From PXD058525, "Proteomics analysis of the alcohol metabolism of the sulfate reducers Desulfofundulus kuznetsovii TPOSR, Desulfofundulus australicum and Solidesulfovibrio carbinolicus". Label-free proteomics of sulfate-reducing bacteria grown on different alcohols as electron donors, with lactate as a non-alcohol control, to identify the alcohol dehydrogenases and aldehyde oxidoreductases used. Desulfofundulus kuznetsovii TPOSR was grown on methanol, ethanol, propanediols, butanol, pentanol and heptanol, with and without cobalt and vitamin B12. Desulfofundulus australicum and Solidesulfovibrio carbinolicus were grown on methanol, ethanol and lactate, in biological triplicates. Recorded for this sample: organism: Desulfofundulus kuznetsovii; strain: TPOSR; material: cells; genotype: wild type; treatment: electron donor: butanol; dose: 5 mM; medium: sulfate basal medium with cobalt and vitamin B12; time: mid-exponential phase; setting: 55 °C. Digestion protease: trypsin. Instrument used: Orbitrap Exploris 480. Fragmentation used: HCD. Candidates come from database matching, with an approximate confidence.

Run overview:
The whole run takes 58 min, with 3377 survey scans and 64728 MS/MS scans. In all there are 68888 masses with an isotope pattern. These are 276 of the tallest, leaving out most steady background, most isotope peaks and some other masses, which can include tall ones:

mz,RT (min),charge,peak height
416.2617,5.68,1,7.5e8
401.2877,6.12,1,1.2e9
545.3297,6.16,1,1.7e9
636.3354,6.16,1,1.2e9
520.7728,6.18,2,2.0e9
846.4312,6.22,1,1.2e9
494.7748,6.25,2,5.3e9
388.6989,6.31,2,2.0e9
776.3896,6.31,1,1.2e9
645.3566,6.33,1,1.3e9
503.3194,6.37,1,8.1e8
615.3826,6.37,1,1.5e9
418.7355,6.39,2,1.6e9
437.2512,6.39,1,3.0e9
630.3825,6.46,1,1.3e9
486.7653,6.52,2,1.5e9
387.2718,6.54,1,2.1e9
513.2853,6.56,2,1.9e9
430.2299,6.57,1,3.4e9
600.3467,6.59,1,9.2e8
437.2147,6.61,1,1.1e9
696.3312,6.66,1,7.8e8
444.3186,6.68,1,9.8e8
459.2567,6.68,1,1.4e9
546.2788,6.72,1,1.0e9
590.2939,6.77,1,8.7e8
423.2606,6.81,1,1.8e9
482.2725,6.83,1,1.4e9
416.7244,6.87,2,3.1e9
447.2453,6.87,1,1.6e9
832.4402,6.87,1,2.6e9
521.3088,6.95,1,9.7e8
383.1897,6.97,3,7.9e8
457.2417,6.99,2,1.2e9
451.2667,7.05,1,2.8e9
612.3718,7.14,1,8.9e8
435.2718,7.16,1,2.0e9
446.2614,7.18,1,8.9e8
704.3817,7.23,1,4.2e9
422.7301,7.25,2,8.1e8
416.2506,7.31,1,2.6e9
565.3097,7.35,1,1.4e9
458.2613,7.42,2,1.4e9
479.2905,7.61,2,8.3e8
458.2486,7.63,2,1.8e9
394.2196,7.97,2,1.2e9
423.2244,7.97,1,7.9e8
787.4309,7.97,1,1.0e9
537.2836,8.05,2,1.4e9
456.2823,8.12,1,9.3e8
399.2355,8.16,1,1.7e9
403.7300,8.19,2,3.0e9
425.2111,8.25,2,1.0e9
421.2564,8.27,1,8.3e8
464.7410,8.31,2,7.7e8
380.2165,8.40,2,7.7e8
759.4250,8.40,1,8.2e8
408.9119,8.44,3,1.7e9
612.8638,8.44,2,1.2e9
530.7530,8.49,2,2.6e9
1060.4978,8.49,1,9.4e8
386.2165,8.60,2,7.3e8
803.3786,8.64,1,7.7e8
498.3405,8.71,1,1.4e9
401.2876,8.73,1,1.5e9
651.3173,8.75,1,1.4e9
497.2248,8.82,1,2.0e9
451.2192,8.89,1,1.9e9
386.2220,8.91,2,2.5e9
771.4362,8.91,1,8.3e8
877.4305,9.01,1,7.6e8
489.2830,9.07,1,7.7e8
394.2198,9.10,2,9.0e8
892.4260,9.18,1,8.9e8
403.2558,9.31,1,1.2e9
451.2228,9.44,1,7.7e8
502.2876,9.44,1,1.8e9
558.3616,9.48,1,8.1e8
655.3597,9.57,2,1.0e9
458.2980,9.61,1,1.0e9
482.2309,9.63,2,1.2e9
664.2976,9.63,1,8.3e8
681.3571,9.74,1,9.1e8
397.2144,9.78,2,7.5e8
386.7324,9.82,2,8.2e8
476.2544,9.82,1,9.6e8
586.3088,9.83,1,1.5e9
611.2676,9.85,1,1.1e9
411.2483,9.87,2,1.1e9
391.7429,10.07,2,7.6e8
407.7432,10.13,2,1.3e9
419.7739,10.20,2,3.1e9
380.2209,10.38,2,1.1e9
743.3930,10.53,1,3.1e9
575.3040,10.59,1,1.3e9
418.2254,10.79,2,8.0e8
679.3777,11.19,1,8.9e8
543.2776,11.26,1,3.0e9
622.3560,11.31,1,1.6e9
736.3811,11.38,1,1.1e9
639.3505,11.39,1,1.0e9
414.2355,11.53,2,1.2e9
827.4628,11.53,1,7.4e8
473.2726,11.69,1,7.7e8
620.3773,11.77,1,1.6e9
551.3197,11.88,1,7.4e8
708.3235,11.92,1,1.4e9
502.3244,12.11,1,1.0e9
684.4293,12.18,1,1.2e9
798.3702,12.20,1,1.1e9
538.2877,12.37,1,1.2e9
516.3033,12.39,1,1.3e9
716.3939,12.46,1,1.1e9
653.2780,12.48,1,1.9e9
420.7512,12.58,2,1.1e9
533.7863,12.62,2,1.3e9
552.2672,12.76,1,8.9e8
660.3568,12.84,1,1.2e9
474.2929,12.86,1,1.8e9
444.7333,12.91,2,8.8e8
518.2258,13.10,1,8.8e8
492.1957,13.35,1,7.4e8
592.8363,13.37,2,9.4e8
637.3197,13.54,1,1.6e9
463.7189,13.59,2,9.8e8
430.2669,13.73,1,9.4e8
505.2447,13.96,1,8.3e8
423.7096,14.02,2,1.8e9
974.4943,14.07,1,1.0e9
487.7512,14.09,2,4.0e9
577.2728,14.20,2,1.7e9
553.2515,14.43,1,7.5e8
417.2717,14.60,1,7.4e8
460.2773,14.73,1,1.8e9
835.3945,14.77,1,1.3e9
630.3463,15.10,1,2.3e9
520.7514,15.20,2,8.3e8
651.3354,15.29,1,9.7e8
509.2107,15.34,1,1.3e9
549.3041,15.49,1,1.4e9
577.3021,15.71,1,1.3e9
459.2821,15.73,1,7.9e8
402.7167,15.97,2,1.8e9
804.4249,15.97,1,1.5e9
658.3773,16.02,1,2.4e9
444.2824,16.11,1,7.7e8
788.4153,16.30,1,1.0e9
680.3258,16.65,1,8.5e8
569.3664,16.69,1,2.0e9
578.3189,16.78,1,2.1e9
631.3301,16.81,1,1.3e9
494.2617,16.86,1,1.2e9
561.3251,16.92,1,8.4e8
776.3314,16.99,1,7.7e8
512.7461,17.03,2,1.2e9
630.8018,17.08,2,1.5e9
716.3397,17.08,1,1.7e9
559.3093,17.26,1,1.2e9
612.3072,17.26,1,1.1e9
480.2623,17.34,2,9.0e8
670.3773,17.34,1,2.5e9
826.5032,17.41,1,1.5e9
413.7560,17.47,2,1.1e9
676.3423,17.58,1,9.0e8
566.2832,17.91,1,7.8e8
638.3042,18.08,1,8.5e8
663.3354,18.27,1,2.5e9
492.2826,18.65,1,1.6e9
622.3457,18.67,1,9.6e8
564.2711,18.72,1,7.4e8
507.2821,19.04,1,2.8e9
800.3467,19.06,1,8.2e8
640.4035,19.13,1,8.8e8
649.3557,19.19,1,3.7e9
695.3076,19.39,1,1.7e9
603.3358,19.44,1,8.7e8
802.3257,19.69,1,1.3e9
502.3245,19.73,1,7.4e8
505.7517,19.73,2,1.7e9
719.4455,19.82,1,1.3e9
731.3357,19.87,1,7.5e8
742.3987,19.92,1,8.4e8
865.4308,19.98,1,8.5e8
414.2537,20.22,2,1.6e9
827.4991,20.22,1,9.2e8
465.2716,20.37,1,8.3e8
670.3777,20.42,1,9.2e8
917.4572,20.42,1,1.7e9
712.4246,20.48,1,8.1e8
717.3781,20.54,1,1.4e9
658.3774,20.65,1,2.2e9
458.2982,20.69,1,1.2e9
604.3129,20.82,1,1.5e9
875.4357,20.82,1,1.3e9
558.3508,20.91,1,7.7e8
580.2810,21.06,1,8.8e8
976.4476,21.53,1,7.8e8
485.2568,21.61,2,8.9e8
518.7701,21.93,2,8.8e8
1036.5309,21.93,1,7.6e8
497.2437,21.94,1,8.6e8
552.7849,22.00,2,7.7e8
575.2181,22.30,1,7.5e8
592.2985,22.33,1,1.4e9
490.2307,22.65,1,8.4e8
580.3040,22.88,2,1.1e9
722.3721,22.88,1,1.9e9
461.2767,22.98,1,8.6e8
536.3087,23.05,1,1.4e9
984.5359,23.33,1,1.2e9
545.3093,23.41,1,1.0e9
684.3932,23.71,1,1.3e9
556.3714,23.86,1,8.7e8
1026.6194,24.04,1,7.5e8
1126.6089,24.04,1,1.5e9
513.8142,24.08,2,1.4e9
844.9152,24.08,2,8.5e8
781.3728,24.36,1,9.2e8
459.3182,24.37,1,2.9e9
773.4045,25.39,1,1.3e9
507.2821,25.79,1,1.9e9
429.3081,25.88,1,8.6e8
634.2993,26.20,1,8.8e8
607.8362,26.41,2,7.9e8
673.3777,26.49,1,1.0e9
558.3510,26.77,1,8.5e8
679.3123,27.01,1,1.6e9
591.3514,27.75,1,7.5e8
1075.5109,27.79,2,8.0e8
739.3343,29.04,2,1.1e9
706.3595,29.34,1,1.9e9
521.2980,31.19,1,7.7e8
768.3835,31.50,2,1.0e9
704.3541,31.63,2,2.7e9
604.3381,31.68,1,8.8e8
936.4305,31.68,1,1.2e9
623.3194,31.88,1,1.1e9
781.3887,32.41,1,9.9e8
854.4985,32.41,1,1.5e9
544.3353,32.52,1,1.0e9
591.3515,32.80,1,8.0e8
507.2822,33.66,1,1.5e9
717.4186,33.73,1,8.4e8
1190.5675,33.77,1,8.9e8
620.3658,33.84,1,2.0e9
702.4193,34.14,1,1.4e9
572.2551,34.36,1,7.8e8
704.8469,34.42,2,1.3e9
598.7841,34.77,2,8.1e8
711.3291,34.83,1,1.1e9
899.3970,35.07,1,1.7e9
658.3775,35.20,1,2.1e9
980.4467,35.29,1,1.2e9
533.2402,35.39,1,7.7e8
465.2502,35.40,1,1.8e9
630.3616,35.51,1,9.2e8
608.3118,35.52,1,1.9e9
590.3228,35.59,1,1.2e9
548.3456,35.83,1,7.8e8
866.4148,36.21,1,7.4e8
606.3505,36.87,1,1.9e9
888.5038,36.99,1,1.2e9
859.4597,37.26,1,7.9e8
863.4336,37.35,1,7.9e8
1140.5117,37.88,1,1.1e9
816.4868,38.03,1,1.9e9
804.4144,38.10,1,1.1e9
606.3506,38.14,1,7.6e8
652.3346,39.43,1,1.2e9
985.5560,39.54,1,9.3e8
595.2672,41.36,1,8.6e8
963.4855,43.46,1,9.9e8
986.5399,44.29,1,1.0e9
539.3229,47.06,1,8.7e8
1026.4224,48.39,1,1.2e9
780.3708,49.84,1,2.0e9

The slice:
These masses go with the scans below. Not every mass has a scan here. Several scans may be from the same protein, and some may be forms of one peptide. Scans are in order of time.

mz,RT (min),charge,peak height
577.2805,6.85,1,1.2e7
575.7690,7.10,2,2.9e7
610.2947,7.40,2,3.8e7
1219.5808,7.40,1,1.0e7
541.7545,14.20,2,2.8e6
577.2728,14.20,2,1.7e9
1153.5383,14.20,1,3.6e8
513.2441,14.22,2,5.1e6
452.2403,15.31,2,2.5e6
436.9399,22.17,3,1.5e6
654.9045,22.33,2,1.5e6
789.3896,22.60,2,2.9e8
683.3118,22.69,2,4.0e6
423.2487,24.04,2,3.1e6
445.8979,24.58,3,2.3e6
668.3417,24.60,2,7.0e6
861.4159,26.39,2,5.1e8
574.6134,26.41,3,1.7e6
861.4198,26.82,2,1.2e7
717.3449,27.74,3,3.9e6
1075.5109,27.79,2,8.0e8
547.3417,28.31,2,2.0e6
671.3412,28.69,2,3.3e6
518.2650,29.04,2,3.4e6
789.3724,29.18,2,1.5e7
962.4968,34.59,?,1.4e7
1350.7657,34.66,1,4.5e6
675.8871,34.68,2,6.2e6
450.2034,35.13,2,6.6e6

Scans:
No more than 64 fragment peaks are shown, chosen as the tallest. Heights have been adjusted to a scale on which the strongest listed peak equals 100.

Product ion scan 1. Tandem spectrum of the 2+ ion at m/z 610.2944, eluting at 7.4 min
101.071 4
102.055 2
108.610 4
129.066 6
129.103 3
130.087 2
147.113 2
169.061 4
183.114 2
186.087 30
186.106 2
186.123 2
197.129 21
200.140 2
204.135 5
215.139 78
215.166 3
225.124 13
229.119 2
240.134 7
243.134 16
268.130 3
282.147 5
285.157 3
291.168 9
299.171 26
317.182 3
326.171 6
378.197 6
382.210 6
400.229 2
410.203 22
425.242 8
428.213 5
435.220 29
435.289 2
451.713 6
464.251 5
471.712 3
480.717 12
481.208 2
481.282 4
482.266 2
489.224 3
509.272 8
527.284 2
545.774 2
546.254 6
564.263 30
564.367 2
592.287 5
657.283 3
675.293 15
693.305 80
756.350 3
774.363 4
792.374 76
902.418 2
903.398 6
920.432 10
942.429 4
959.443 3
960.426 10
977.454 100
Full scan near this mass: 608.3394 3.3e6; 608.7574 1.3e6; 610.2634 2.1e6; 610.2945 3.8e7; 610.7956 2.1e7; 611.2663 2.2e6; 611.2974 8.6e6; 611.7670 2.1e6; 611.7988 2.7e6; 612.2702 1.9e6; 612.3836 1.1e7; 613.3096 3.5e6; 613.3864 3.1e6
Sequence: EIGQVEEGSSGK (prob. 0.99)
Peaks accounted for: imm Q (101.071), a1 (102.055), y1-H2O (129.103), y1-NH3 (130.087), y1 (147.113), int(GQ) (186.087), y2-H2O (186.123), y2 (204.135), a2 (215.139), b2-H2O (225.124), int(VE) (229.119), b2 (243.134), b3-H2O (282.147), int(GQV) (285.157), y3 (291.168), int(IGQ) (299.171), y4 (378.197), b4-H2O (410.203), b4 (428.213), y5 (435.220), y9-H2O^2+ (451.713), y10-NH3^2+ (480.717), b5-H2O (509.272), b5 (527.284), y11^2+ (545.774), y6-H2O (546.254), y6 (564.263), y7-H2O (675.293), y7 (693.305), y8-H2O (774.363), y8 (792.374), y9-H2O (902.418), y9-NH3 (903.398), y9 (920.432), y10-H2O (959.443), y10-NH3 (960.426), y10 (977.454)

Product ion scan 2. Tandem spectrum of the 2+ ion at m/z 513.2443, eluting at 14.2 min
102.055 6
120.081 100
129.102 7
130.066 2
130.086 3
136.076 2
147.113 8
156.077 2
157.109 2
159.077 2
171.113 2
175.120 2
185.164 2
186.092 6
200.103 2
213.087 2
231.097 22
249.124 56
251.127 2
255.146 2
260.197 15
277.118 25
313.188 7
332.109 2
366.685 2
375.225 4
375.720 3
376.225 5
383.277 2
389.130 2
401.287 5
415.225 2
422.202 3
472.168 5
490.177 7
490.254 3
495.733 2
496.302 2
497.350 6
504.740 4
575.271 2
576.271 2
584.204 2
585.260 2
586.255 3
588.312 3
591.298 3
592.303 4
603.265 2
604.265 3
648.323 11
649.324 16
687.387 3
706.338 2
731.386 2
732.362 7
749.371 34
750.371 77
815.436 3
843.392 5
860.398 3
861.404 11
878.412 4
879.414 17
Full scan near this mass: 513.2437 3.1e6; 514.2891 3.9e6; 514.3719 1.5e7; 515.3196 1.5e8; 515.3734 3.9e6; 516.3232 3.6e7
Sequence: FETGTDDLK (prob. 0.99)
Peaks accounted for: imm E (102.055), imm F (120.081), y1-H2O (129.102), y1-NH3 (130.086), y1 (147.113), int(TG) (159.077), int(ET-H2O) (213.087), int(ET) (231.097), a2 (249.124), y2 (260.197), b2 (277.118), int(TDD) (332.109), y3 (375.225), int(GTDD) (389.130), y4 (490.254), y5 (591.298), y6 (648.323), y7 (749.371), y8-H2O (860.398), y8 (878.412)

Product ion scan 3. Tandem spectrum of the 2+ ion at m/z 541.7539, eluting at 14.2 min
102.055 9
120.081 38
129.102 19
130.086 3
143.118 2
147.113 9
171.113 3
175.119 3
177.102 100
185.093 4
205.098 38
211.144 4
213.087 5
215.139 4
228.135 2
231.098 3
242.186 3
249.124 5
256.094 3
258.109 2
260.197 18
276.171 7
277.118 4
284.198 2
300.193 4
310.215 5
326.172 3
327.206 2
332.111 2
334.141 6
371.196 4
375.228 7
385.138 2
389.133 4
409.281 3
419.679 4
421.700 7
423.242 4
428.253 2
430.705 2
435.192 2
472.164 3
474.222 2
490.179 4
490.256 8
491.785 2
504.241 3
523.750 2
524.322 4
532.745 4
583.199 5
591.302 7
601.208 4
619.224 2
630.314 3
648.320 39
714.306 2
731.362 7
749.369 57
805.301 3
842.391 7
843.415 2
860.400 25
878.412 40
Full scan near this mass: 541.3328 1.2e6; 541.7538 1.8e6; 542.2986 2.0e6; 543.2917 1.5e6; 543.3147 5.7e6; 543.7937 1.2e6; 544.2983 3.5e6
Against scan 2, the neutral mass is about 57.02 Da heavier. The two peak together, so the shorter may have broken off the longer in the ion source. Recurring here: that scan's y1, y2, y3, y4, y5, y6, y7 and y8. Shifted by that mass: scan 2's b2 to 334.141 (b3 here).
Sequence: GFETGTDDLK (prob. 0.99)
Peaks accounted for: imm E (102.055), imm F (120.081), y1-H2O (129.102), y1-NH3 (130.086), y1 (147.113), a2 (177.102), b2 (205.098), int(ET-H2O) (213.087), int(ET) (231.098), y2-H2O (242.186), int(FE-CO) (249.124), y2 (260.197), int(FE) (277.118), int(TDD) (332.111), b3 (334.141), y3 (375.228), int(GTDD) (389.133), y8-H2O^2+ (430.705), b4 (435.192), y4 (490.256), y9-H2O^2+ (504.241), precursor-H2O^2+ (532.745), y5 (591.302), y6-H2O (630.314), y6 (648.320), y7-H2O (731.362), y7 (749.369), b8-H2O (805.301), y8-H2O (860.400), y8 (878.412)

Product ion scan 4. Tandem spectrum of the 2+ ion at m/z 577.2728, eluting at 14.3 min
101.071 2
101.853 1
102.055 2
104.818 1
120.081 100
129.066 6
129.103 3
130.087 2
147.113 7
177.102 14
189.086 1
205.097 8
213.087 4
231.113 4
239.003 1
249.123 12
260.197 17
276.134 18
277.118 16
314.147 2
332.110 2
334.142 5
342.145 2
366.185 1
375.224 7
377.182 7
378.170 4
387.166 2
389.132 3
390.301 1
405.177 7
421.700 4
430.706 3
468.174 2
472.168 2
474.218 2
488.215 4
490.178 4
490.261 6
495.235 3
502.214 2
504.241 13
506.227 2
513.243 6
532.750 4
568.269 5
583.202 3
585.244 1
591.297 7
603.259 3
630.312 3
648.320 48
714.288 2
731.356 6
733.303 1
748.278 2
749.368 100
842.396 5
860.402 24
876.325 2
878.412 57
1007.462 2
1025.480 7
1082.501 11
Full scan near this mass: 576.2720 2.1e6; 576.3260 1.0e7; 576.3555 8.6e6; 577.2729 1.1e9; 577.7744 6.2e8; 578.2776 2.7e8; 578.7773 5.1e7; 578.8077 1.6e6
Compared with scan 3, this peptide measures about 71.04 Da heavier. The two peak together, so the shorter may have broken off the longer in the ion source. Recurring here: that scan's y1, y2, y3, y5, y6, y7 and y8. Shifted by that mass: that scan's b2 to 276.134 (b3 here), b3 to 405.177 (b4 here), b4 to 506.227 (b5 here).
Sequence: AGFETGTDDLK (prob. 0.99)
Peaks accounted for: a2 (101.071), imm E (102.055), imm F (120.081), b2 (129.066), y1-H2O (129.103), y1-NH3 (130.087), y1 (147.113), int(GF-CO) (177.102), int(GF) (205.097), int(FE-CO) (249.123), y2 (260.197), b3 (276.134), int(FE) (277.118), int(TDD) (332.110), int(GFE) (334.142), y7-H2O^2+ (366.185), y3 (375.224), a4 (377.182), b4-H2O (387.166), int(GTDD) (389.132), b4 (405.177), y8-H2O^2+ (430.706), b5-H2O (488.215), y9-H2O^2+ (504.241), b5 (506.227), y9^2+ (513.243), y10-H2O^2+ (532.750), precursor-H2O^2+ (568.269), y5 (591.297), y6-H2O (630.312), y6 (648.320), y7-H2O (731.356), y7 (749.368), y8-H2O (860.402), y8 (878.412), y9-H2O (1007.462), y9 (1025.480), y10 (1082.501)

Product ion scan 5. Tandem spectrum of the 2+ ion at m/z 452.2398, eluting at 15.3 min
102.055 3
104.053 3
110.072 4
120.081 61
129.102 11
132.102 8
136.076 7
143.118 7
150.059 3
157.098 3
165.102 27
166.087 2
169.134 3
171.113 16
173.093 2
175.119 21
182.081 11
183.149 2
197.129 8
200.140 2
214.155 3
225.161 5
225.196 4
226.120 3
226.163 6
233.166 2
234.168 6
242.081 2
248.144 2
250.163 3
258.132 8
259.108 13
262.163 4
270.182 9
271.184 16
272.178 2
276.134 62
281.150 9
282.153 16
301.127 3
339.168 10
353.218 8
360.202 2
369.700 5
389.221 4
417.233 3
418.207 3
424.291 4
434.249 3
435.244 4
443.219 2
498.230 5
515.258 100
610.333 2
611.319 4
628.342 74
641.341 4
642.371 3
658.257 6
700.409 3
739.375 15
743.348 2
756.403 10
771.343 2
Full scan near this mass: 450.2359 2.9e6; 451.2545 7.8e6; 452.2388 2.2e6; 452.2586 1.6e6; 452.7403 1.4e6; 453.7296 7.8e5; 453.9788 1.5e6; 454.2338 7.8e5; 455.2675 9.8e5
Sequence: FQLPQDR (prob. 0.99)
Peaks accounted for: imm F (120.081), y1 (175.119), int(PQ) (226.120), y4^2+ (258.132), b2-NH3 (259.108), b2 (276.134), y6-H2O^2+ (369.700), b3 (389.221), y3 (418.207), y4-NH3 (498.230), y4 (515.258), y5-H2O (610.333), y5-NH3 (611.319), y5 (628.342), y6-NH3 (739.375), y6 (756.403)

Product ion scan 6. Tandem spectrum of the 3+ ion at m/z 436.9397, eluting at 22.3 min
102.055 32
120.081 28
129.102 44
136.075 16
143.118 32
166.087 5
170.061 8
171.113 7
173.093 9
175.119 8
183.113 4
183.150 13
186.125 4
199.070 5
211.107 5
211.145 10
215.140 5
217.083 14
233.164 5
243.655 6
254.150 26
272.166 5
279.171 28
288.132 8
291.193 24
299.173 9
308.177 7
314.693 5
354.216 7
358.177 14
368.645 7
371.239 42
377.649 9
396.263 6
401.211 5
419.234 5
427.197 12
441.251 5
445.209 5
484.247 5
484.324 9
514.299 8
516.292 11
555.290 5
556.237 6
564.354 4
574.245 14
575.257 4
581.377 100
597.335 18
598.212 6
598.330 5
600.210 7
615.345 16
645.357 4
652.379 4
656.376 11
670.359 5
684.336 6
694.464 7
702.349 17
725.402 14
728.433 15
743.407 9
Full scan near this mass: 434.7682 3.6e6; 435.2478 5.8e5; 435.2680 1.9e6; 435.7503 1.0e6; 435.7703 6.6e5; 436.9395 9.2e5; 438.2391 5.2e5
Sequence: SKGQITLPLPVR (prob. 0.99)
Peaks accounted for: y1 (175.119), y3^2+ (186.125), y5^2+ (291.193), b6-H2O^2+ (299.173), b6^2+ (308.177), y3-NH3 (354.216), y3 (371.239), b4 (401.211), y4 (484.324), b5 (514.299), y5-NH3 (564.354), y5 (581.377), b6-H2O (597.335), b6 (615.345), y6 (694.464), b7 (728.433)

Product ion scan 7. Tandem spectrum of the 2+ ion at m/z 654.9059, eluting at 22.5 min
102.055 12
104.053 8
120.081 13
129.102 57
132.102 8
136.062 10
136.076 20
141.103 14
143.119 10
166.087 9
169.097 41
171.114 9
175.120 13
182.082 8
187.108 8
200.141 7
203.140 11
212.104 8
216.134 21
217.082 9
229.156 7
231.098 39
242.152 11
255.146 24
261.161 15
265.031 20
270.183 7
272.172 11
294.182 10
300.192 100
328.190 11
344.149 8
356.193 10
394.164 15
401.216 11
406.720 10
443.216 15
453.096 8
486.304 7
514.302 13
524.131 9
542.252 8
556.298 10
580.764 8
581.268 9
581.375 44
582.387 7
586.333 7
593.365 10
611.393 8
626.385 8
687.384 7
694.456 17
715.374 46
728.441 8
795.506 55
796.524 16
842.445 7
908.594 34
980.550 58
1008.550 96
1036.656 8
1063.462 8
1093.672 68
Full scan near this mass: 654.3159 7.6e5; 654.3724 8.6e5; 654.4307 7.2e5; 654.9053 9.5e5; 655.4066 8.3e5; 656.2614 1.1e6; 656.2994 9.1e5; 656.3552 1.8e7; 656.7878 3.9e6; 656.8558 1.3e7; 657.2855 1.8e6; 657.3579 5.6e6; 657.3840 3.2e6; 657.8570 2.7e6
Same neutral mass as scan 6, at another charge and at about the same time. Shared peaks include that scan's b4, b5, b7, y1, y5 and y6.
Sequence: SKGQITLPLPVR (prob. 0.99)
Peaks accounted for: y1 (175.120), b2 (216.134), b3-H2O (255.146), b4 (401.216), a5 (486.304), b5 (514.302), y5 (581.375), y11^2+ (611.393), y6 (694.456), b7 (728.441), y7 (795.506), y8 (908.594), y9 (1036.656), y10 (1093.672)

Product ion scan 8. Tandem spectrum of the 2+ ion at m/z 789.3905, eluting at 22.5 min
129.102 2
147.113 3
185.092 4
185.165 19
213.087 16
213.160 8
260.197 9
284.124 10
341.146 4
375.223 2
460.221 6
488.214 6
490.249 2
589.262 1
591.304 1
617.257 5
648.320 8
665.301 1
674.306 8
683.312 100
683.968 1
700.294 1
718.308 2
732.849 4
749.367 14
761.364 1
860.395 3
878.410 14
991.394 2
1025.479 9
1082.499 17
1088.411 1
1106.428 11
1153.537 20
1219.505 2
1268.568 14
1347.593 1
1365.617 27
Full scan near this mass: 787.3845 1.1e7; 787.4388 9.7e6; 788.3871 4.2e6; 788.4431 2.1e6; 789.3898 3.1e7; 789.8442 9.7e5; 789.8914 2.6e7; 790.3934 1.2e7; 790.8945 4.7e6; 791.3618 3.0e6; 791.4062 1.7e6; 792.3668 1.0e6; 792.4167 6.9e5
Against scan 4, this peptide measures about 424.24 Da heavier. Shared peaks include that scan's y2, y3, y5, y6, y7, y8, y9 and y10.
Sequence: IVPDAGFETGTDDLK (prob. 0.99)
Peaks accounted for: y1-H2O (129.102), y1 (147.113), int(PD-CO) (185.092), a2 (185.165), int(PD) (213.087), b2 (213.160), y2 (260.197), int(PDA) (284.124), int(PDAG) (341.146), y3 (375.223), int(PDAGF) (488.214), y4 (490.249), y5 (591.304), int(PDAGFE) (617.257), y6 (648.320), y13-H2O^2+ (674.306), y13^2+ (683.312), y14^2+ (732.849), y7 (749.367), y8-H2O (860.395), y8 (878.410), y9 (1025.479), y10 (1082.499), y11 (1153.537), y12 (1268.568), y13 (1365.617)

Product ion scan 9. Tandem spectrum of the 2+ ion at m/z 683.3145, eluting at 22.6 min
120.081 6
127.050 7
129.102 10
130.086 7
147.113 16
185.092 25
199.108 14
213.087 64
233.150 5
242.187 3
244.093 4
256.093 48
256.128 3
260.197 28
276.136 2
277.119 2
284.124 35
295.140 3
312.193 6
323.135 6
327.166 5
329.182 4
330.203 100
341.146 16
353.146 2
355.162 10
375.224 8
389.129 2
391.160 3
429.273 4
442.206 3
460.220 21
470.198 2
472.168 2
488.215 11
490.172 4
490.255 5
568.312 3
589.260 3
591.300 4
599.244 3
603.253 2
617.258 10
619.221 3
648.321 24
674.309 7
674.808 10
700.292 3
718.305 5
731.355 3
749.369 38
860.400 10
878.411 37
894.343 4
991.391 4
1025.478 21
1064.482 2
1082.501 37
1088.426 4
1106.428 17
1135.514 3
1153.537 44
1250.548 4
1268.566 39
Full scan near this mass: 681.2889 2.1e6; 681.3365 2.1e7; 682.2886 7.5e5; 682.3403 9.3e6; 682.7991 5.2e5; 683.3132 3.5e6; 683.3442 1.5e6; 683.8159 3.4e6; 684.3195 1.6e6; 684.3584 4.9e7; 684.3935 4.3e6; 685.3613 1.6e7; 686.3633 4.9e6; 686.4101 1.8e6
Relative to scan 4, the neutral mass is about 212.08 Da heavier. Recurring here: that scan's y2, y3, y5, y6, y7, y8, y9 and y10. Shifted by that mass: scan 4's b2 to 341.146 (b4 here), b3 to 488.215 (b5 here), b4 to 617.258 (b6 here), b5 to 718.305 (b7 here).
Sequence: PDAGFETGTDDLK (prob. 0.99)
Peaks accounted for: imm F (120.081), y1-H2O (129.102), y1-NH3 (130.086), y1 (147.113), a2 (185.092), b2 (213.087), y2-H2O (242.187), int(DAG) (244.093), a3 (256.128), y2 (260.197), int(AGF) (276.136), int(FE) (277.119), b3 (284.124), b4-H2O (323.135), b4 (341.146), y3 (375.224), int(GTDD) (389.129), int(DAGF) (391.160), a5 (460.220), b5 (488.215), y4 (490.255), a6 (589.260), y5 (591.300), b6-H2O (599.244), b6 (617.258), y6 (648.321), precursor-H2O^2+ (674.309), precursor-H2O^2+ isotope (674.808), b7-H2O (700.292), b7 (718.305), y7-H2O (731.355), y7 (749.369), y8-H2O (860.400), y8 (878.411), y9 (1025.478), y10-H2O (1064.482), y10 (1082.501), b11-H2O (1088.426), b11 (1106.428), y11 (1153.537), y12-H2O (1250.548), y12 (1268.566)

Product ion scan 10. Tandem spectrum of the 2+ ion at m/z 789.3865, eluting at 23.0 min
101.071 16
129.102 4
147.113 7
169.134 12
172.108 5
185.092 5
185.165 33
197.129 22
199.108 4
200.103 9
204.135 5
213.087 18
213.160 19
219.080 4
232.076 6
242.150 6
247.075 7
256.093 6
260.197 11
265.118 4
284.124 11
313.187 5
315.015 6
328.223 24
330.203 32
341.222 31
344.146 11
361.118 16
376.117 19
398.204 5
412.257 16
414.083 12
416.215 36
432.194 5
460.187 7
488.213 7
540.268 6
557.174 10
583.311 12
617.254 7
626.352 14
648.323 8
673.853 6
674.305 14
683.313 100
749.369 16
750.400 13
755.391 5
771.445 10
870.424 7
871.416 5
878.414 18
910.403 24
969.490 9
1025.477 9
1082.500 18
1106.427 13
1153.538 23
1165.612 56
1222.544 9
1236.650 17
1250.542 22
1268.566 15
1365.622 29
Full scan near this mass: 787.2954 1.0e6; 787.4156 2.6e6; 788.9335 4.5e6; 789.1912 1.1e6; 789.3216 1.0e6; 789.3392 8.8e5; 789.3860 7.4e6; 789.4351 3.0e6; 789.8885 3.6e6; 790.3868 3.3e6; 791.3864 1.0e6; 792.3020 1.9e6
The same precursor as scan 8. Recurring here: that scan's y7, y8, y9, y10, y11, y12, y13 and y13^2+.
Sequence: IVPDAGFETGTDDLK (prob. 0.99)
Peaks accounted for: y1-H2O (129.102), y1 (147.113), a2 (185.165), b2 (213.160), y2 (260.197), int(PDA) (284.124), int(DDL) (344.146), int(PDAGF) (488.213), int(PDAGFE) (617.254), y6 (648.323), y13-H2O^2+ (674.305), y13^2+ (683.313), y7 (749.369), y8 (878.414), y9 (1025.477), y10 (1082.500), y11 (1153.538), y12 (1268.566), y13 (1365.622)

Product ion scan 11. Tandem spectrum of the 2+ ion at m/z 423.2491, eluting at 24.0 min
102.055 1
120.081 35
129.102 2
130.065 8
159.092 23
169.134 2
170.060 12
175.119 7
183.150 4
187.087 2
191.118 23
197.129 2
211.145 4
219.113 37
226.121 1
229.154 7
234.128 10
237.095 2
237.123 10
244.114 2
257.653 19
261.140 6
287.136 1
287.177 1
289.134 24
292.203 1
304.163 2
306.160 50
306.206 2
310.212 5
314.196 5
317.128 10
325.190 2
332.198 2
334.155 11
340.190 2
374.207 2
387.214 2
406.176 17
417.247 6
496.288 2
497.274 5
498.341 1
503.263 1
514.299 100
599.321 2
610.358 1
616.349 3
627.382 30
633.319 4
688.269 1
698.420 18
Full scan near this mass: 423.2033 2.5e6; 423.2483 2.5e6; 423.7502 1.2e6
Sequence: FALPIER (prob. 0.99)
Peaks accounted for: imm E (102.055), imm F (120.081), y1 (175.119), int(LP-CO) (183.150), a2 (191.118), int(LP) (211.145), b2 (219.113), y4^2+ (257.653), y2-NH3 (287.136), y2 (304.163), y5^2+ (314.196), b3 (332.198), int(PIE) (340.190), y3 (417.247), y4-H2O (496.288), y4-NH3 (497.274), y4 (514.299), y5-NH3 (610.358), y5 (627.382), y6 (698.420)

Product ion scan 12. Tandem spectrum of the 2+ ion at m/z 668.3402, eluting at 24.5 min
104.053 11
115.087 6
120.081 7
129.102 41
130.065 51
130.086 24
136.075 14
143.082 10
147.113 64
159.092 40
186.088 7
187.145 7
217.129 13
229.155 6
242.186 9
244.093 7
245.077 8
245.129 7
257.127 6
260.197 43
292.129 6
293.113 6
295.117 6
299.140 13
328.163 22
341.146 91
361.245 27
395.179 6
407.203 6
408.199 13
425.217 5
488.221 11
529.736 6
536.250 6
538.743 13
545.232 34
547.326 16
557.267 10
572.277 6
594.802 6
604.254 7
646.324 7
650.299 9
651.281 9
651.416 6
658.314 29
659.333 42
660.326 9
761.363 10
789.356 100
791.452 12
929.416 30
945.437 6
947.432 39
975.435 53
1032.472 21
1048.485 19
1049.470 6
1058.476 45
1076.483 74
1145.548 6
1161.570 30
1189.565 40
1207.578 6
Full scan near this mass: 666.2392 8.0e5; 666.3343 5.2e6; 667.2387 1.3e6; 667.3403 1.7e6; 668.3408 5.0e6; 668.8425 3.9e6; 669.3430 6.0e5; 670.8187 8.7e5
Sequence: RGSEDIMWTIK (prob. 0.99)
Peaks accounted for: imm M (104.053), y1-H2O (129.102), y1-NH3 (130.086), y1 (147.113), imm W (159.092), y2-H2O (242.186), int(ED) (245.077), y2 (260.197), y3 (361.245), b7^2+ (395.179), b8^2+ (488.221), b9-H2O^2+ (529.736), b9^2+ (538.743), b5 (545.232), y4 (547.326), b6 (658.314), precursor-H2O^2+ (659.333), a7 (761.363), b7 (789.356), y6 (791.452), b8 (975.435), a9 (1048.485), b9-H2O (1058.476), b9 (1076.483), y10-H2O (1161.570), b10 (1189.565)

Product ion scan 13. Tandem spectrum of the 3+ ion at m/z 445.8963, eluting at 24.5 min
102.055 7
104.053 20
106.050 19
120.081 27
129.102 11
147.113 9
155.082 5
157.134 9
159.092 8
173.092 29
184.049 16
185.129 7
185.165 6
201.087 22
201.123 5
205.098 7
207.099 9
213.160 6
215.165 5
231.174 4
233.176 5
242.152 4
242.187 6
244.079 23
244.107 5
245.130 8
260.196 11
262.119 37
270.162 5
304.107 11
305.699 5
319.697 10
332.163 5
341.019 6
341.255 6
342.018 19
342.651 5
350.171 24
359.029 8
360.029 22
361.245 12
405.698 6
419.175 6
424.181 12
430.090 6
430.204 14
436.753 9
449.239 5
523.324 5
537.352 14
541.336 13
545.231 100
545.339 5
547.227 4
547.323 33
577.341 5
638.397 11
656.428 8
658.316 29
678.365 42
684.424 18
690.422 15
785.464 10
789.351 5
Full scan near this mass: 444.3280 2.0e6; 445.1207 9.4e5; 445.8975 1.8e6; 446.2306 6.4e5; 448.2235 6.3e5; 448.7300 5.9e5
The same neutral mass as scan 12, at another charge and at about the same time. The peaks in common include scan 12's b5, b6, b7, y1, y2, y3 and y4.
Sequence: RGSEDIMWTIK (prob. 0.99)
Peaks accounted for: imm E (102.055), imm M (104.053), y1-H2O (129.102), y1 (147.113), imm W (159.092), y2-H2O (242.187), y2 (260.196), y3 (361.245), int(MWT) (419.175), b4 (430.204), b5 (545.231), y4 (547.323), b6 (658.316), y5 (678.365), b7 (789.351)

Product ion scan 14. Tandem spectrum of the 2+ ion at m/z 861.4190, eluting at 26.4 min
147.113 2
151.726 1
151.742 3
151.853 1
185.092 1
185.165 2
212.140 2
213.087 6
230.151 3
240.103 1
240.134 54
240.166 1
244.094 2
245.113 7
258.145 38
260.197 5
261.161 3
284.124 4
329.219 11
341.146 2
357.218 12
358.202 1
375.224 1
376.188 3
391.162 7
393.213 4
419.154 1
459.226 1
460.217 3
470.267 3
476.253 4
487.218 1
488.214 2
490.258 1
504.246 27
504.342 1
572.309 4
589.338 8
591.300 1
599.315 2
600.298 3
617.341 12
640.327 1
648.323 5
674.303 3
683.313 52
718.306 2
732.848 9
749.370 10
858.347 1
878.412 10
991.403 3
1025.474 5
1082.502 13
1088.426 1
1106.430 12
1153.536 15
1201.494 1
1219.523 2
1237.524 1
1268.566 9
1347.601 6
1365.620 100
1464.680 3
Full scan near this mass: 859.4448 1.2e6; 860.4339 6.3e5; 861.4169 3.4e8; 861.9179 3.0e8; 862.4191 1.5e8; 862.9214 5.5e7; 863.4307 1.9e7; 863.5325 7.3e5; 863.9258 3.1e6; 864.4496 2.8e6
Against scan 8, this peptide measures about 144.06 Da heavier. The peaks in common include scan 8's y8, y9, y10, y11, y12, y13, y13^2+ and y14^2+. Shifted by that mass: that scan's b2 to 357.218 (b4 here).
Sequence: GSIVPDAGFETGTDDLK (prob. 0.99)
Peaks accounted for: y1 (147.113), int(PD-CO) (185.092), int(PD) (213.087), a3 (230.151), b3-H2O (240.134), int(DAG) (244.094), b3 (258.145), y2 (260.197), int(PDA) (284.124), a4 (329.219), int(PDAG) (341.146), b4 (357.218), y3-NH3 (358.202), y3 (375.224), int(DAGF) (391.162), int(PDAGF) (488.214), y5 (591.300), b7 (640.327), y6 (648.323), y13-H2O^2+ (674.303), y13^2+ (683.313), y14^2+ (732.848), y7 (749.370), y8 (878.412), y9 (1025.474), y10 (1082.502), y11 (1153.536), y12 (1268.566), b14 (1347.601), y13 (1365.620), y14 (1464.680)

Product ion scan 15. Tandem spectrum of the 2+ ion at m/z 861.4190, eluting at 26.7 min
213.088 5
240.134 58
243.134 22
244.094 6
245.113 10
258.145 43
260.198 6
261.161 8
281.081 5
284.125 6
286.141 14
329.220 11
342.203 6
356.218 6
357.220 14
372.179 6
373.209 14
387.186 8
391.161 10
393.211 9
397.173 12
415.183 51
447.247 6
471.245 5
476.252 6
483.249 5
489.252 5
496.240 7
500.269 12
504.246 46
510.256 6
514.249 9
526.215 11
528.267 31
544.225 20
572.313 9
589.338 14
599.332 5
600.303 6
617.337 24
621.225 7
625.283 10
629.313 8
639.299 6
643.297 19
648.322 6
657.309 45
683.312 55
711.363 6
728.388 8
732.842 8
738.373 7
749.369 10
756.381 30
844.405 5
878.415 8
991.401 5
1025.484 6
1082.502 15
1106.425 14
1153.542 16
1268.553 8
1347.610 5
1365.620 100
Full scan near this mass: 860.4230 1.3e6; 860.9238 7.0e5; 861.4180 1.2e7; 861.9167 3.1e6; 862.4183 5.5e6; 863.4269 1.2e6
The same precursor as scan 14 and at about the same time. Recurring here: scan 14's y8, y9, y10, y11, y12, y13, y13^2+ and y14^2+.
Sequence: GSIVPDAGFETGTDDLK (prob. 0.99)
Peaks accounted for: int(PD) (213.088), b3-H2O (240.134), int(DAG) (244.094), b3 (258.145), y2 (260.198), int(PDA) (284.125), a4 (329.220), b4 (357.220), int(DAGF) (391.161), y9-H2O^2+ (504.246), y6 (648.322), y13^2+ (683.312), y14^2+ (732.842), y7 (749.369), y8 (878.415), y9 (1025.484), y10 (1082.502), y11 (1153.542), y12 (1268.553), b14 (1347.610), y13 (1365.620)

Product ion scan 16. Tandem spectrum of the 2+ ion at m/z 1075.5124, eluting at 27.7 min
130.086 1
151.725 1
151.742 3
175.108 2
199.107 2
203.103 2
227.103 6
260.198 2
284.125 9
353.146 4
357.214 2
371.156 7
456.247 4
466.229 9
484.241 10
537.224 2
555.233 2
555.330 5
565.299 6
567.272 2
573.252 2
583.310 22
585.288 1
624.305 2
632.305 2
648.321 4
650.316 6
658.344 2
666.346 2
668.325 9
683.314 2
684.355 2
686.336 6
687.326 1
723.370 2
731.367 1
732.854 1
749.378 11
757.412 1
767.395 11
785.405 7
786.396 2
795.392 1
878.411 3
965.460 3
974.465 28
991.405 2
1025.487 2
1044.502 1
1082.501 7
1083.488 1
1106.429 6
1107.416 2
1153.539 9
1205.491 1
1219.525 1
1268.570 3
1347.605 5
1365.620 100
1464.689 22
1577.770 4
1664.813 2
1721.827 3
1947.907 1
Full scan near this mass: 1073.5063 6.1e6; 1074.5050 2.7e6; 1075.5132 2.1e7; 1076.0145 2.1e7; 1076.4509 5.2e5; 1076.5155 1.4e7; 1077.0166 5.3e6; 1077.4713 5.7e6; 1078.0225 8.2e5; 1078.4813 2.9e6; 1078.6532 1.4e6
Compared with scan 14, this peptide measures about 428.19 Da heavier. Recurring here: that scan's y9, y10, y11, y12, y13, y13^2+, y14 and y14^2+. Moved by the same mass: that scan's b3 to 686.336 (b7 here), b4 to 785.405 (b8 here).
Sequence: TTPEGSIVPDAGFETGTDDLK (prob. 0.99)
Peaks accounted for: y1-NH3 (130.086), a2 (175.108), int(TP) (199.107), b2 (203.103), int(PE) (227.103), y2 (260.198), int(PEG) (284.125), y3-H2O (357.214), int(PEGS) (371.156), int(PEGSI) (484.241), b6 (573.252), int(PEGSIV) (583.310), y6 (648.321), a7 (658.344), b7-H2O (668.325), y13^2+ (683.314), b7 (686.336), y14^2+ (732.854), a8 (757.412), b8-H2O (767.395), b8 (785.405), y8 (878.411), y19-H2O^2+ (965.460), y19^2+ (974.465), y9 (1025.487), y10 (1082.501), y11 (1153.539), y12 (1268.570), y13-H2O (1347.605), y13 (1365.620), y14 (1464.689), y15 (1577.770), y16 (1664.813), y17 (1721.827), y19 (1947.907)

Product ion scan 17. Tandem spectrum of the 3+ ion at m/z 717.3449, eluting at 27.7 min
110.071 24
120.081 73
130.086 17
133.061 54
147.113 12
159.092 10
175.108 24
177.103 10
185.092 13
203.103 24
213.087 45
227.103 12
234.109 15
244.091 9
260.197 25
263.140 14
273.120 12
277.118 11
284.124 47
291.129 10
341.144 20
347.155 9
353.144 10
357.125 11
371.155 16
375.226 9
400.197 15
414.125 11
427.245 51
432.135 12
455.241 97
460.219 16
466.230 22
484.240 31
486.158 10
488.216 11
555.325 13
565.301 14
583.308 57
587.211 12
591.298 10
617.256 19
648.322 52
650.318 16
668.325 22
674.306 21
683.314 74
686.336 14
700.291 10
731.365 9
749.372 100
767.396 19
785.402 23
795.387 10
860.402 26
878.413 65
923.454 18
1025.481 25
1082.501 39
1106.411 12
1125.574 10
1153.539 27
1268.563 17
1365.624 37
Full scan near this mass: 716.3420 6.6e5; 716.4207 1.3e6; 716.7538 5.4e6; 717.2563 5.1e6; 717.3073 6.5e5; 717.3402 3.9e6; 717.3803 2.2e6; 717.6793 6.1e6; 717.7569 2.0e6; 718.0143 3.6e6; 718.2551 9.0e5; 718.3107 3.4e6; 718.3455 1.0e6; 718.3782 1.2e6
The same neutral mass as scan 16, at another charge and at about the same time. Recurring here: that scan's y6, y8, y9, y10, y11, y12, y13 and y13^2+.
Sequence: TTPEGSIVPDAGFETGTDDLK (prob. 0.99)
Peaks accounted for: imm F (120.081), y1-NH3 (130.086), y1 (147.113), a2 (175.108), b2-H2O (185.092), b2 (203.103), int(PD) (213.087), int(PE) (227.103), int(DAG) (244.091), y2 (260.197), int(FE) (277.118), int(PEG) (284.124), int(PDAG) (341.144), int(PEGS) (371.155), y3 (375.226), int(PEGSI) (484.240), int(PDAGF) (488.216), int(PEGSIV) (583.308), y5 (591.298), int(PDAGFE) (617.256), y6 (648.322), b7-H2O (668.325), y13-H2O^2+ (674.306), y13^2+ (683.314), b7 (686.336), y7-H2O (731.365), y7 (749.372), b8-H2O (767.396), b8 (785.402), y8-H2O (860.402), y8 (878.413), y9 (1025.481), y10 (1082.501), y11 (1153.539), y12 (1268.563), y13 (1365.624)

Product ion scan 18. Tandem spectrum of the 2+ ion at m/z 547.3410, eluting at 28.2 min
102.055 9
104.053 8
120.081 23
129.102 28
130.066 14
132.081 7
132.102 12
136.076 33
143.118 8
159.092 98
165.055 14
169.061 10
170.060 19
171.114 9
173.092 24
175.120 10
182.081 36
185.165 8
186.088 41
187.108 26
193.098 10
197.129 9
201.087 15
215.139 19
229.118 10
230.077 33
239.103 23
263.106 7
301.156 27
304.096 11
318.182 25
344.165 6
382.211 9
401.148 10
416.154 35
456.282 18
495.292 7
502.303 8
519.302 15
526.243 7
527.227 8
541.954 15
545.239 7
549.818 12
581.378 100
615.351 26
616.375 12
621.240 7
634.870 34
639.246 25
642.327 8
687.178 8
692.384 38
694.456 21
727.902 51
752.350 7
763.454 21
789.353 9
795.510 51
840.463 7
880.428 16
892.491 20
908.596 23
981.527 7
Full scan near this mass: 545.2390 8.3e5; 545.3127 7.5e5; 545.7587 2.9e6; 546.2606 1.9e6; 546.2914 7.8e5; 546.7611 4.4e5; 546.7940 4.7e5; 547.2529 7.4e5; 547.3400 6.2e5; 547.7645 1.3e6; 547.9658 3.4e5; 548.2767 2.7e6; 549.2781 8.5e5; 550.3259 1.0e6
Compared with scan 7, this peptide measures about 215.13 Da lighter. Recurring here: that scan's y1, y5, y6, y7 and y8. Moved by the same mass: that scan's b4 to 186.088 (b2 here).
Sequence: GQITLPLPVR (prob. 0.99)
Peaks accounted for: b2-NH3 (169.061), y1 (175.120), b2 (186.088), b4-H2O (382.211), int(QITL) (456.282), b5-H2O (495.292), y5 (581.378), y6 (694.456), y7 (795.510), y8 (908.596)

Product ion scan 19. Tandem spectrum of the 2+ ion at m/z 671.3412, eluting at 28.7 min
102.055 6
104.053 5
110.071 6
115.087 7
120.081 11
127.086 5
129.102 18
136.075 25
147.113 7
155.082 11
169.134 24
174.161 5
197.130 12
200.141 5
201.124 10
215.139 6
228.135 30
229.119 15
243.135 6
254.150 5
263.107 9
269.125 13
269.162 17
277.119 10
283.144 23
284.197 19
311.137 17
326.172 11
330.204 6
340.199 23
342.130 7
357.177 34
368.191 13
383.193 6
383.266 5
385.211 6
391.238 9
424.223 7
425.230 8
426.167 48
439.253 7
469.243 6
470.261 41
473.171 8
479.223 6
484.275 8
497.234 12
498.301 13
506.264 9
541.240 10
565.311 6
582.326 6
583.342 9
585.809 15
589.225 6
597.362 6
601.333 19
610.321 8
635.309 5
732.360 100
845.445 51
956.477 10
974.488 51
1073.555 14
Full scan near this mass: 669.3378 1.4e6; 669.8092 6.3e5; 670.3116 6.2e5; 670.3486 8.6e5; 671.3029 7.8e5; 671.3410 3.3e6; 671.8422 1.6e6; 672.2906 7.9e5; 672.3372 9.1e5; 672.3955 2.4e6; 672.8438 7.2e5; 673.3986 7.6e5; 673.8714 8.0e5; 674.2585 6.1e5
Sequence: GGGPVELPEDMLK (prob. 0.99)
Peaks accounted for: imm E (102.055), imm M (104.053), y1-H2O (129.102), y1 (147.113), int(GPV) (254.150), b4 (269.125), int(PVE) (326.172), a5 (340.199), int(PED) (342.130), b5 (368.191), int(GPVE) (383.193), y3 (391.238), int(PVEL) (439.253), a6 (469.243), int(PEDM) (473.171), b6-H2O (479.223), b6 (497.234), y4 (506.264), a7 (582.326), y10^2+ (585.809), b7 (610.321), y5 (635.309), y6 (732.360), y7 (845.445), y8-H2O (956.477), y8 (974.488), y9 (1073.555)

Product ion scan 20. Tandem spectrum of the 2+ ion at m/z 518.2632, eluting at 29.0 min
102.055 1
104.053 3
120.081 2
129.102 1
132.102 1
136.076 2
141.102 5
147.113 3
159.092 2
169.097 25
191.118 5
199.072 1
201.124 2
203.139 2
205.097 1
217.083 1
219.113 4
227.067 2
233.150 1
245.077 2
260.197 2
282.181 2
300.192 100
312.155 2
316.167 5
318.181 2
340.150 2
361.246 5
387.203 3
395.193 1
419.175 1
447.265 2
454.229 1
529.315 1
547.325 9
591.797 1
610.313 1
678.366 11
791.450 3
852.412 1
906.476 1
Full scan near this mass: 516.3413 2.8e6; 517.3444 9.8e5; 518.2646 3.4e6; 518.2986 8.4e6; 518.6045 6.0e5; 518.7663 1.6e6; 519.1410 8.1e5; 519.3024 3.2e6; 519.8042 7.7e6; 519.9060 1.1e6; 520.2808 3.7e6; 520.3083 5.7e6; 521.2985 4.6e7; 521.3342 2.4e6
Relative to scan 12, this peptide measures about 300.15 Da lighter. The peaks in common include scan 12's y1, y2, y3, y4 and y6. Moved by the same mass: that scan's b5 to 245.077 (b2 here).
Sequence: EDIMWTIK (prob. 0.99)
Peaks accounted for: a1 (102.055), imm M (104.053), y1-H2O (129.102), y1 (147.113), imm W (159.092), a2 (217.083), b2-H2O (227.067), b2 (245.077), y2 (260.197), b3-H2O (340.150), y3 (361.246), int(MWT) (419.175), y4-H2O (529.315), y4 (547.325), y5 (678.366), y6 (791.450), y7 (906.476)

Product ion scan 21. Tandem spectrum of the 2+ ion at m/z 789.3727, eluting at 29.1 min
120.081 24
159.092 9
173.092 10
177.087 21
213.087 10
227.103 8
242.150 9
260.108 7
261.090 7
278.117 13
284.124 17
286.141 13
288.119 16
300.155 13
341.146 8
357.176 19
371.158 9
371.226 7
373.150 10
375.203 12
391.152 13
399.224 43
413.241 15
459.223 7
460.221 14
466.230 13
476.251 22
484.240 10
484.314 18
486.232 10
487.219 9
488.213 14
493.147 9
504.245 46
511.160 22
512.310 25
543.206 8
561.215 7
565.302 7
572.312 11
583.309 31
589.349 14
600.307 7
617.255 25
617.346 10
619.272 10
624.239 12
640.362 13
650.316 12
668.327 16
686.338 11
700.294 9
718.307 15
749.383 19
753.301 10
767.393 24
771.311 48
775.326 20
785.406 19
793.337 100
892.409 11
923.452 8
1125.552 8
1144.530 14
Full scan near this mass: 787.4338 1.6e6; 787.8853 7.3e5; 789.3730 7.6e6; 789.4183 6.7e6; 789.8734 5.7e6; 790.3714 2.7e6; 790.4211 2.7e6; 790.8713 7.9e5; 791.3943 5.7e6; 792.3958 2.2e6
Relative to scan 16, the neutral mass is about 572.28 Da lighter. The peaks in common include scan 16's b7 and b8. Moved by the same mass: that scan's y13 to 793.337 (y8 here), y14 to 892.409 (y9 here).
Sequence: TTPEGSIVPDAGFETG (prob. 0.90)
Peaks accounted for: imm F (120.081), y2 (177.087), int(PEG) (284.124), y3-H2O (288.119), b3 (300.155), int(PDAG) (341.146), int(PEGS) (371.158), int(PEGSI) (484.240), int(PDAGF) (488.213), int(PEGSIV) (583.309), int(PDAGFE) (617.255), b7-H2O (668.327), b7 (686.338), b8-H2O (767.393), y8-H2O (775.326), b8 (785.406), y8 (793.337), y9 (892.409), b12 (1125.552)

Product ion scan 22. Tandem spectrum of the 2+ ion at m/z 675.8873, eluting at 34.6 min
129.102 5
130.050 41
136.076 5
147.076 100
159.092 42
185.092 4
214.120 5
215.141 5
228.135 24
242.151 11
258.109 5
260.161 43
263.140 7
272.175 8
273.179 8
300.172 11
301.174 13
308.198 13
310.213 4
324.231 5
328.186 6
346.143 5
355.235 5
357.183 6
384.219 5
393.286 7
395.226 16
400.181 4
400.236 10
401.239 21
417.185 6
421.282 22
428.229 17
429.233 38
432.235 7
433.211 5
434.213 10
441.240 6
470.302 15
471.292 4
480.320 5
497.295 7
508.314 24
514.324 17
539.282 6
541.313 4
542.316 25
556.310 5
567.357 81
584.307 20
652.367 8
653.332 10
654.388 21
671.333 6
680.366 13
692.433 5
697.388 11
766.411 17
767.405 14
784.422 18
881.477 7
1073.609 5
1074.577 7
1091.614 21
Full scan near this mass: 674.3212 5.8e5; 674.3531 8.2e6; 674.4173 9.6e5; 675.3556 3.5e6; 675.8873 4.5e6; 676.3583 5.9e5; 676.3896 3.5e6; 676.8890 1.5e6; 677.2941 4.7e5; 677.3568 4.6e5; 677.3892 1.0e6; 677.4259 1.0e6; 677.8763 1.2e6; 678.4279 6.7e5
Sequence: LNVGEAISPPLIQ (prob. 0.99)
Peaks accounted for: y1-NH3 (130.050), y1 (147.076), int(SP) (185.092), int(NV) (214.120), b2 (228.135), y2-H2O (242.151), int(GEA) (258.109), y2 (260.161), int(PPL) (308.198), int(PLI) (324.231), y3-H2O (355.235), b4 (384.219), int(NVGE) (400.181), int(PPLI) (421.282), y4 (470.302), a6 (556.310), y5 (567.357), b6 (584.307), y6 (654.388), b7-NH3 (680.366), b7 (697.388), b8-H2O (766.411), b8-NH3 (767.405), b8 (784.422), b9 (881.477), b11-H2O (1073.609), b11-NH3 (1074.577), b11 (1091.614)

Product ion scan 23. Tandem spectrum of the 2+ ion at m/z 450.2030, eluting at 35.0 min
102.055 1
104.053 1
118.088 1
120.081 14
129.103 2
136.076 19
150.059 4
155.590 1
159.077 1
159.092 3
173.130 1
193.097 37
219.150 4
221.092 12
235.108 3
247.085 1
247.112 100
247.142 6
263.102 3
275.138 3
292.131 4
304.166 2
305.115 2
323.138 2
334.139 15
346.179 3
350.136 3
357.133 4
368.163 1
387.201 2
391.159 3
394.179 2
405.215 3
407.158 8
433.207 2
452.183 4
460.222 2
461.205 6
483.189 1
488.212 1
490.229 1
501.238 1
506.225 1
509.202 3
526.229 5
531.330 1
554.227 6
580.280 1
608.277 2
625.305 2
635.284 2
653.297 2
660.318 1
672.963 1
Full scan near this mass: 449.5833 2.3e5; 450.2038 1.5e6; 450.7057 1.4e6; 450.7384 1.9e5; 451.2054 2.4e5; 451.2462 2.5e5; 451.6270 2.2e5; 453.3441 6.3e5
Sequence: GYADFVPM (prob. 0.98)
Peaks accounted for: imm M (104.053), imm F (120.081), imm Y (136.076), y1 (150.059), a2 (193.097), b2 (221.092), int(YA) (235.108), y2 (247.112), int(DF) (263.102), b3 (292.131), int(ADF) (334.139), y3 (346.179), int(YAD) (350.136), b4 (407.158), int(ADFV) (433.207), a5 (526.229), b5 (554.227), y5 (608.277), b6-H2O (635.284), b6 (653.297)

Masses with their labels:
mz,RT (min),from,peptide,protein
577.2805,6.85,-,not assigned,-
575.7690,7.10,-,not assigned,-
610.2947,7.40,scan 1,EIGQVEEGSSGK,"MinD superfamily P-loop ATPase, contains an inserted ferredoxin domain (A0A1M6I8J6)"
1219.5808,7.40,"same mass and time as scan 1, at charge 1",EIGQVEEGSSGK,"MinD superfamily P-loop ATPase, contains an inserted ferredoxin domain (A0A1M6I8J6)"
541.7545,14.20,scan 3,GFETGTDDLK,Dissimilatory adenylylsulfate reductase beta subunit (A0A1M6L4Y0)
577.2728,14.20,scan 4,AGFETGTDDLK,Dissimilatory adenylylsulfate reductase beta subunit (A0A1M6L4Y0)
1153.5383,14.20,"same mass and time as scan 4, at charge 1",AGFETGTDDLK,Dissimilatory adenylylsulfate reductase beta subunit (A0A1M6L4Y0)
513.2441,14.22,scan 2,FETGTDDLK,Dissimilatory adenylylsulfate reductase beta subunit (A0A1M6L4Y0)
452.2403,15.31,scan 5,FQLPQDR,"MinD superfamily P-loop ATPase, contains an inserted ferredoxin domain (A0A1M6I8J6)"
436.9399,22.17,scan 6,SKGQITLPLPVR,SpoVT-AbrB domain-containing protein (A0A1M6AG85)
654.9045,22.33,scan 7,SKGQITLPLPVR,SpoVT-AbrB domain-containing protein (A0A1M6AG85)
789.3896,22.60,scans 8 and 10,IVPDAGFETGTDDLK,Dissimilatory adenylylsulfate reductase beta subunit (A0A1M6L4Y0)
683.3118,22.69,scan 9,PDAGFETGTDDLK,Dissimilatory adenylylsulfate reductase beta subunit (A0A1M6L4Y0)
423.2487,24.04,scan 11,FALPIER,"Superfamily II DNA or RNA helicase, SNF2 family (A0A1M6IPZ6)"
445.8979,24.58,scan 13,RGSEDIMWTIK,Dissimilatory adenylylsulfate reductase beta subunit (A0A1M6L4Y0)
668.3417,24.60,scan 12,RGSEDIMWTIK,Dissimilatory adenylylsulfate reductase beta subunit (A0A1M6L4Y0)
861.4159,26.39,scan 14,GSIVPDAGFETGTDDLK,Dissimilatory adenylylsulfate reductase beta subunit (A0A1M6L4Y0)
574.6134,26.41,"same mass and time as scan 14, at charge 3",GSIVPDAGFETGTDDLK,Dissimilatory adenylylsulfate reductase beta subunit (A0A1M6L4Y0)
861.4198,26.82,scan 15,GSIVPDAGFETGTDDLK,Dissimilatory adenylylsulfate reductase beta subunit (A0A1M6L4Y0)
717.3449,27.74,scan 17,TTPEGSIVPDAGFETGTDDLK,Dissimilatory adenylylsulfate reductase beta subunit (A0A1M6L4Y0)
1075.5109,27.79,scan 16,TTPEGSIVPDAGFETGTDDLK,Dissimilatory adenylylsulfate reductase beta subunit (A0A1M6L4Y0)
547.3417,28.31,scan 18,GQITLPLPVR,SpoVT-AbrB domain-containing protein (A0A1M6AG85)
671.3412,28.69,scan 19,GGGPVELPEDMLK,"Superfamily II DNA or RNA helicase, SNF2 family (A0A1M6IPZ6)"
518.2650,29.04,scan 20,EDIMWTIK,Dissimilatory adenylylsulfate reductase beta subunit (A0A1M6L4Y0)
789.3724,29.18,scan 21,TTPEGSIVPDAGFETG,Dissimilatory adenylylsulfate reductase beta subunit (A0A1M6L4Y0)
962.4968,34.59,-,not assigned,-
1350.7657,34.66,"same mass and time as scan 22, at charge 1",LNVGEAISPPLIQ,"MinD superfamily P-loop ATPase, contains an inserted ferredoxin domain (A0A1M6I8J6)"
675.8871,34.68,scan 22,LNVGEAISPPLIQ,"MinD superfamily P-loop ATPase, contains an inserted ferredoxin domain (A0A1M6I8J6)"
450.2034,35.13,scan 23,GYADFVPM,Dissimilatory adenylylsulfate reductase beta subunit (A0A1M6L4Y0)

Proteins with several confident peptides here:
- Scans 1, 5 and 22: 3 peptides of MinD superfamily P-loop ATPase, contains an inserted ferredoxin domain (SAMN02745219_02245, A0A1M6I8J6, Desulfofundulus thermosubterraneus). These scans cover residues 119-130, 138-150 and 239-245 of its 285 residues.
- Scans 2, 3, 4, 8, 9, 10, 12, 13, 14, 15, 16, 17, 20, 21 and 23: 11 peptides of Dissimilatory adenylylsulfate reductase beta subunit (SAMN02745219_03057, A0A1M6L4Y0, Desulfofundulus thermosubterraneus). These scans cover residues 66-73, 81-91 and 106-126 of its 146 residues.
- Scans 6, 7 and 18: 2 peptides of SpoVT-AbrB domain-containing protein (SAMN02745219_00128, A0A1M6AG85, Desulfofundulus thermosubterraneus). These scans cover residues 8-19 of its 84 residues.
- Scans 11 and 19: 2 peptides of Superfamily II DNA or RNA helicase, SNF2 family (SAMN02745219_02392, A0A1M6IPZ6, Desulfofundulus thermosubterraneus). These scans cover residues 269-281 and 761-767 of its 1049 residues.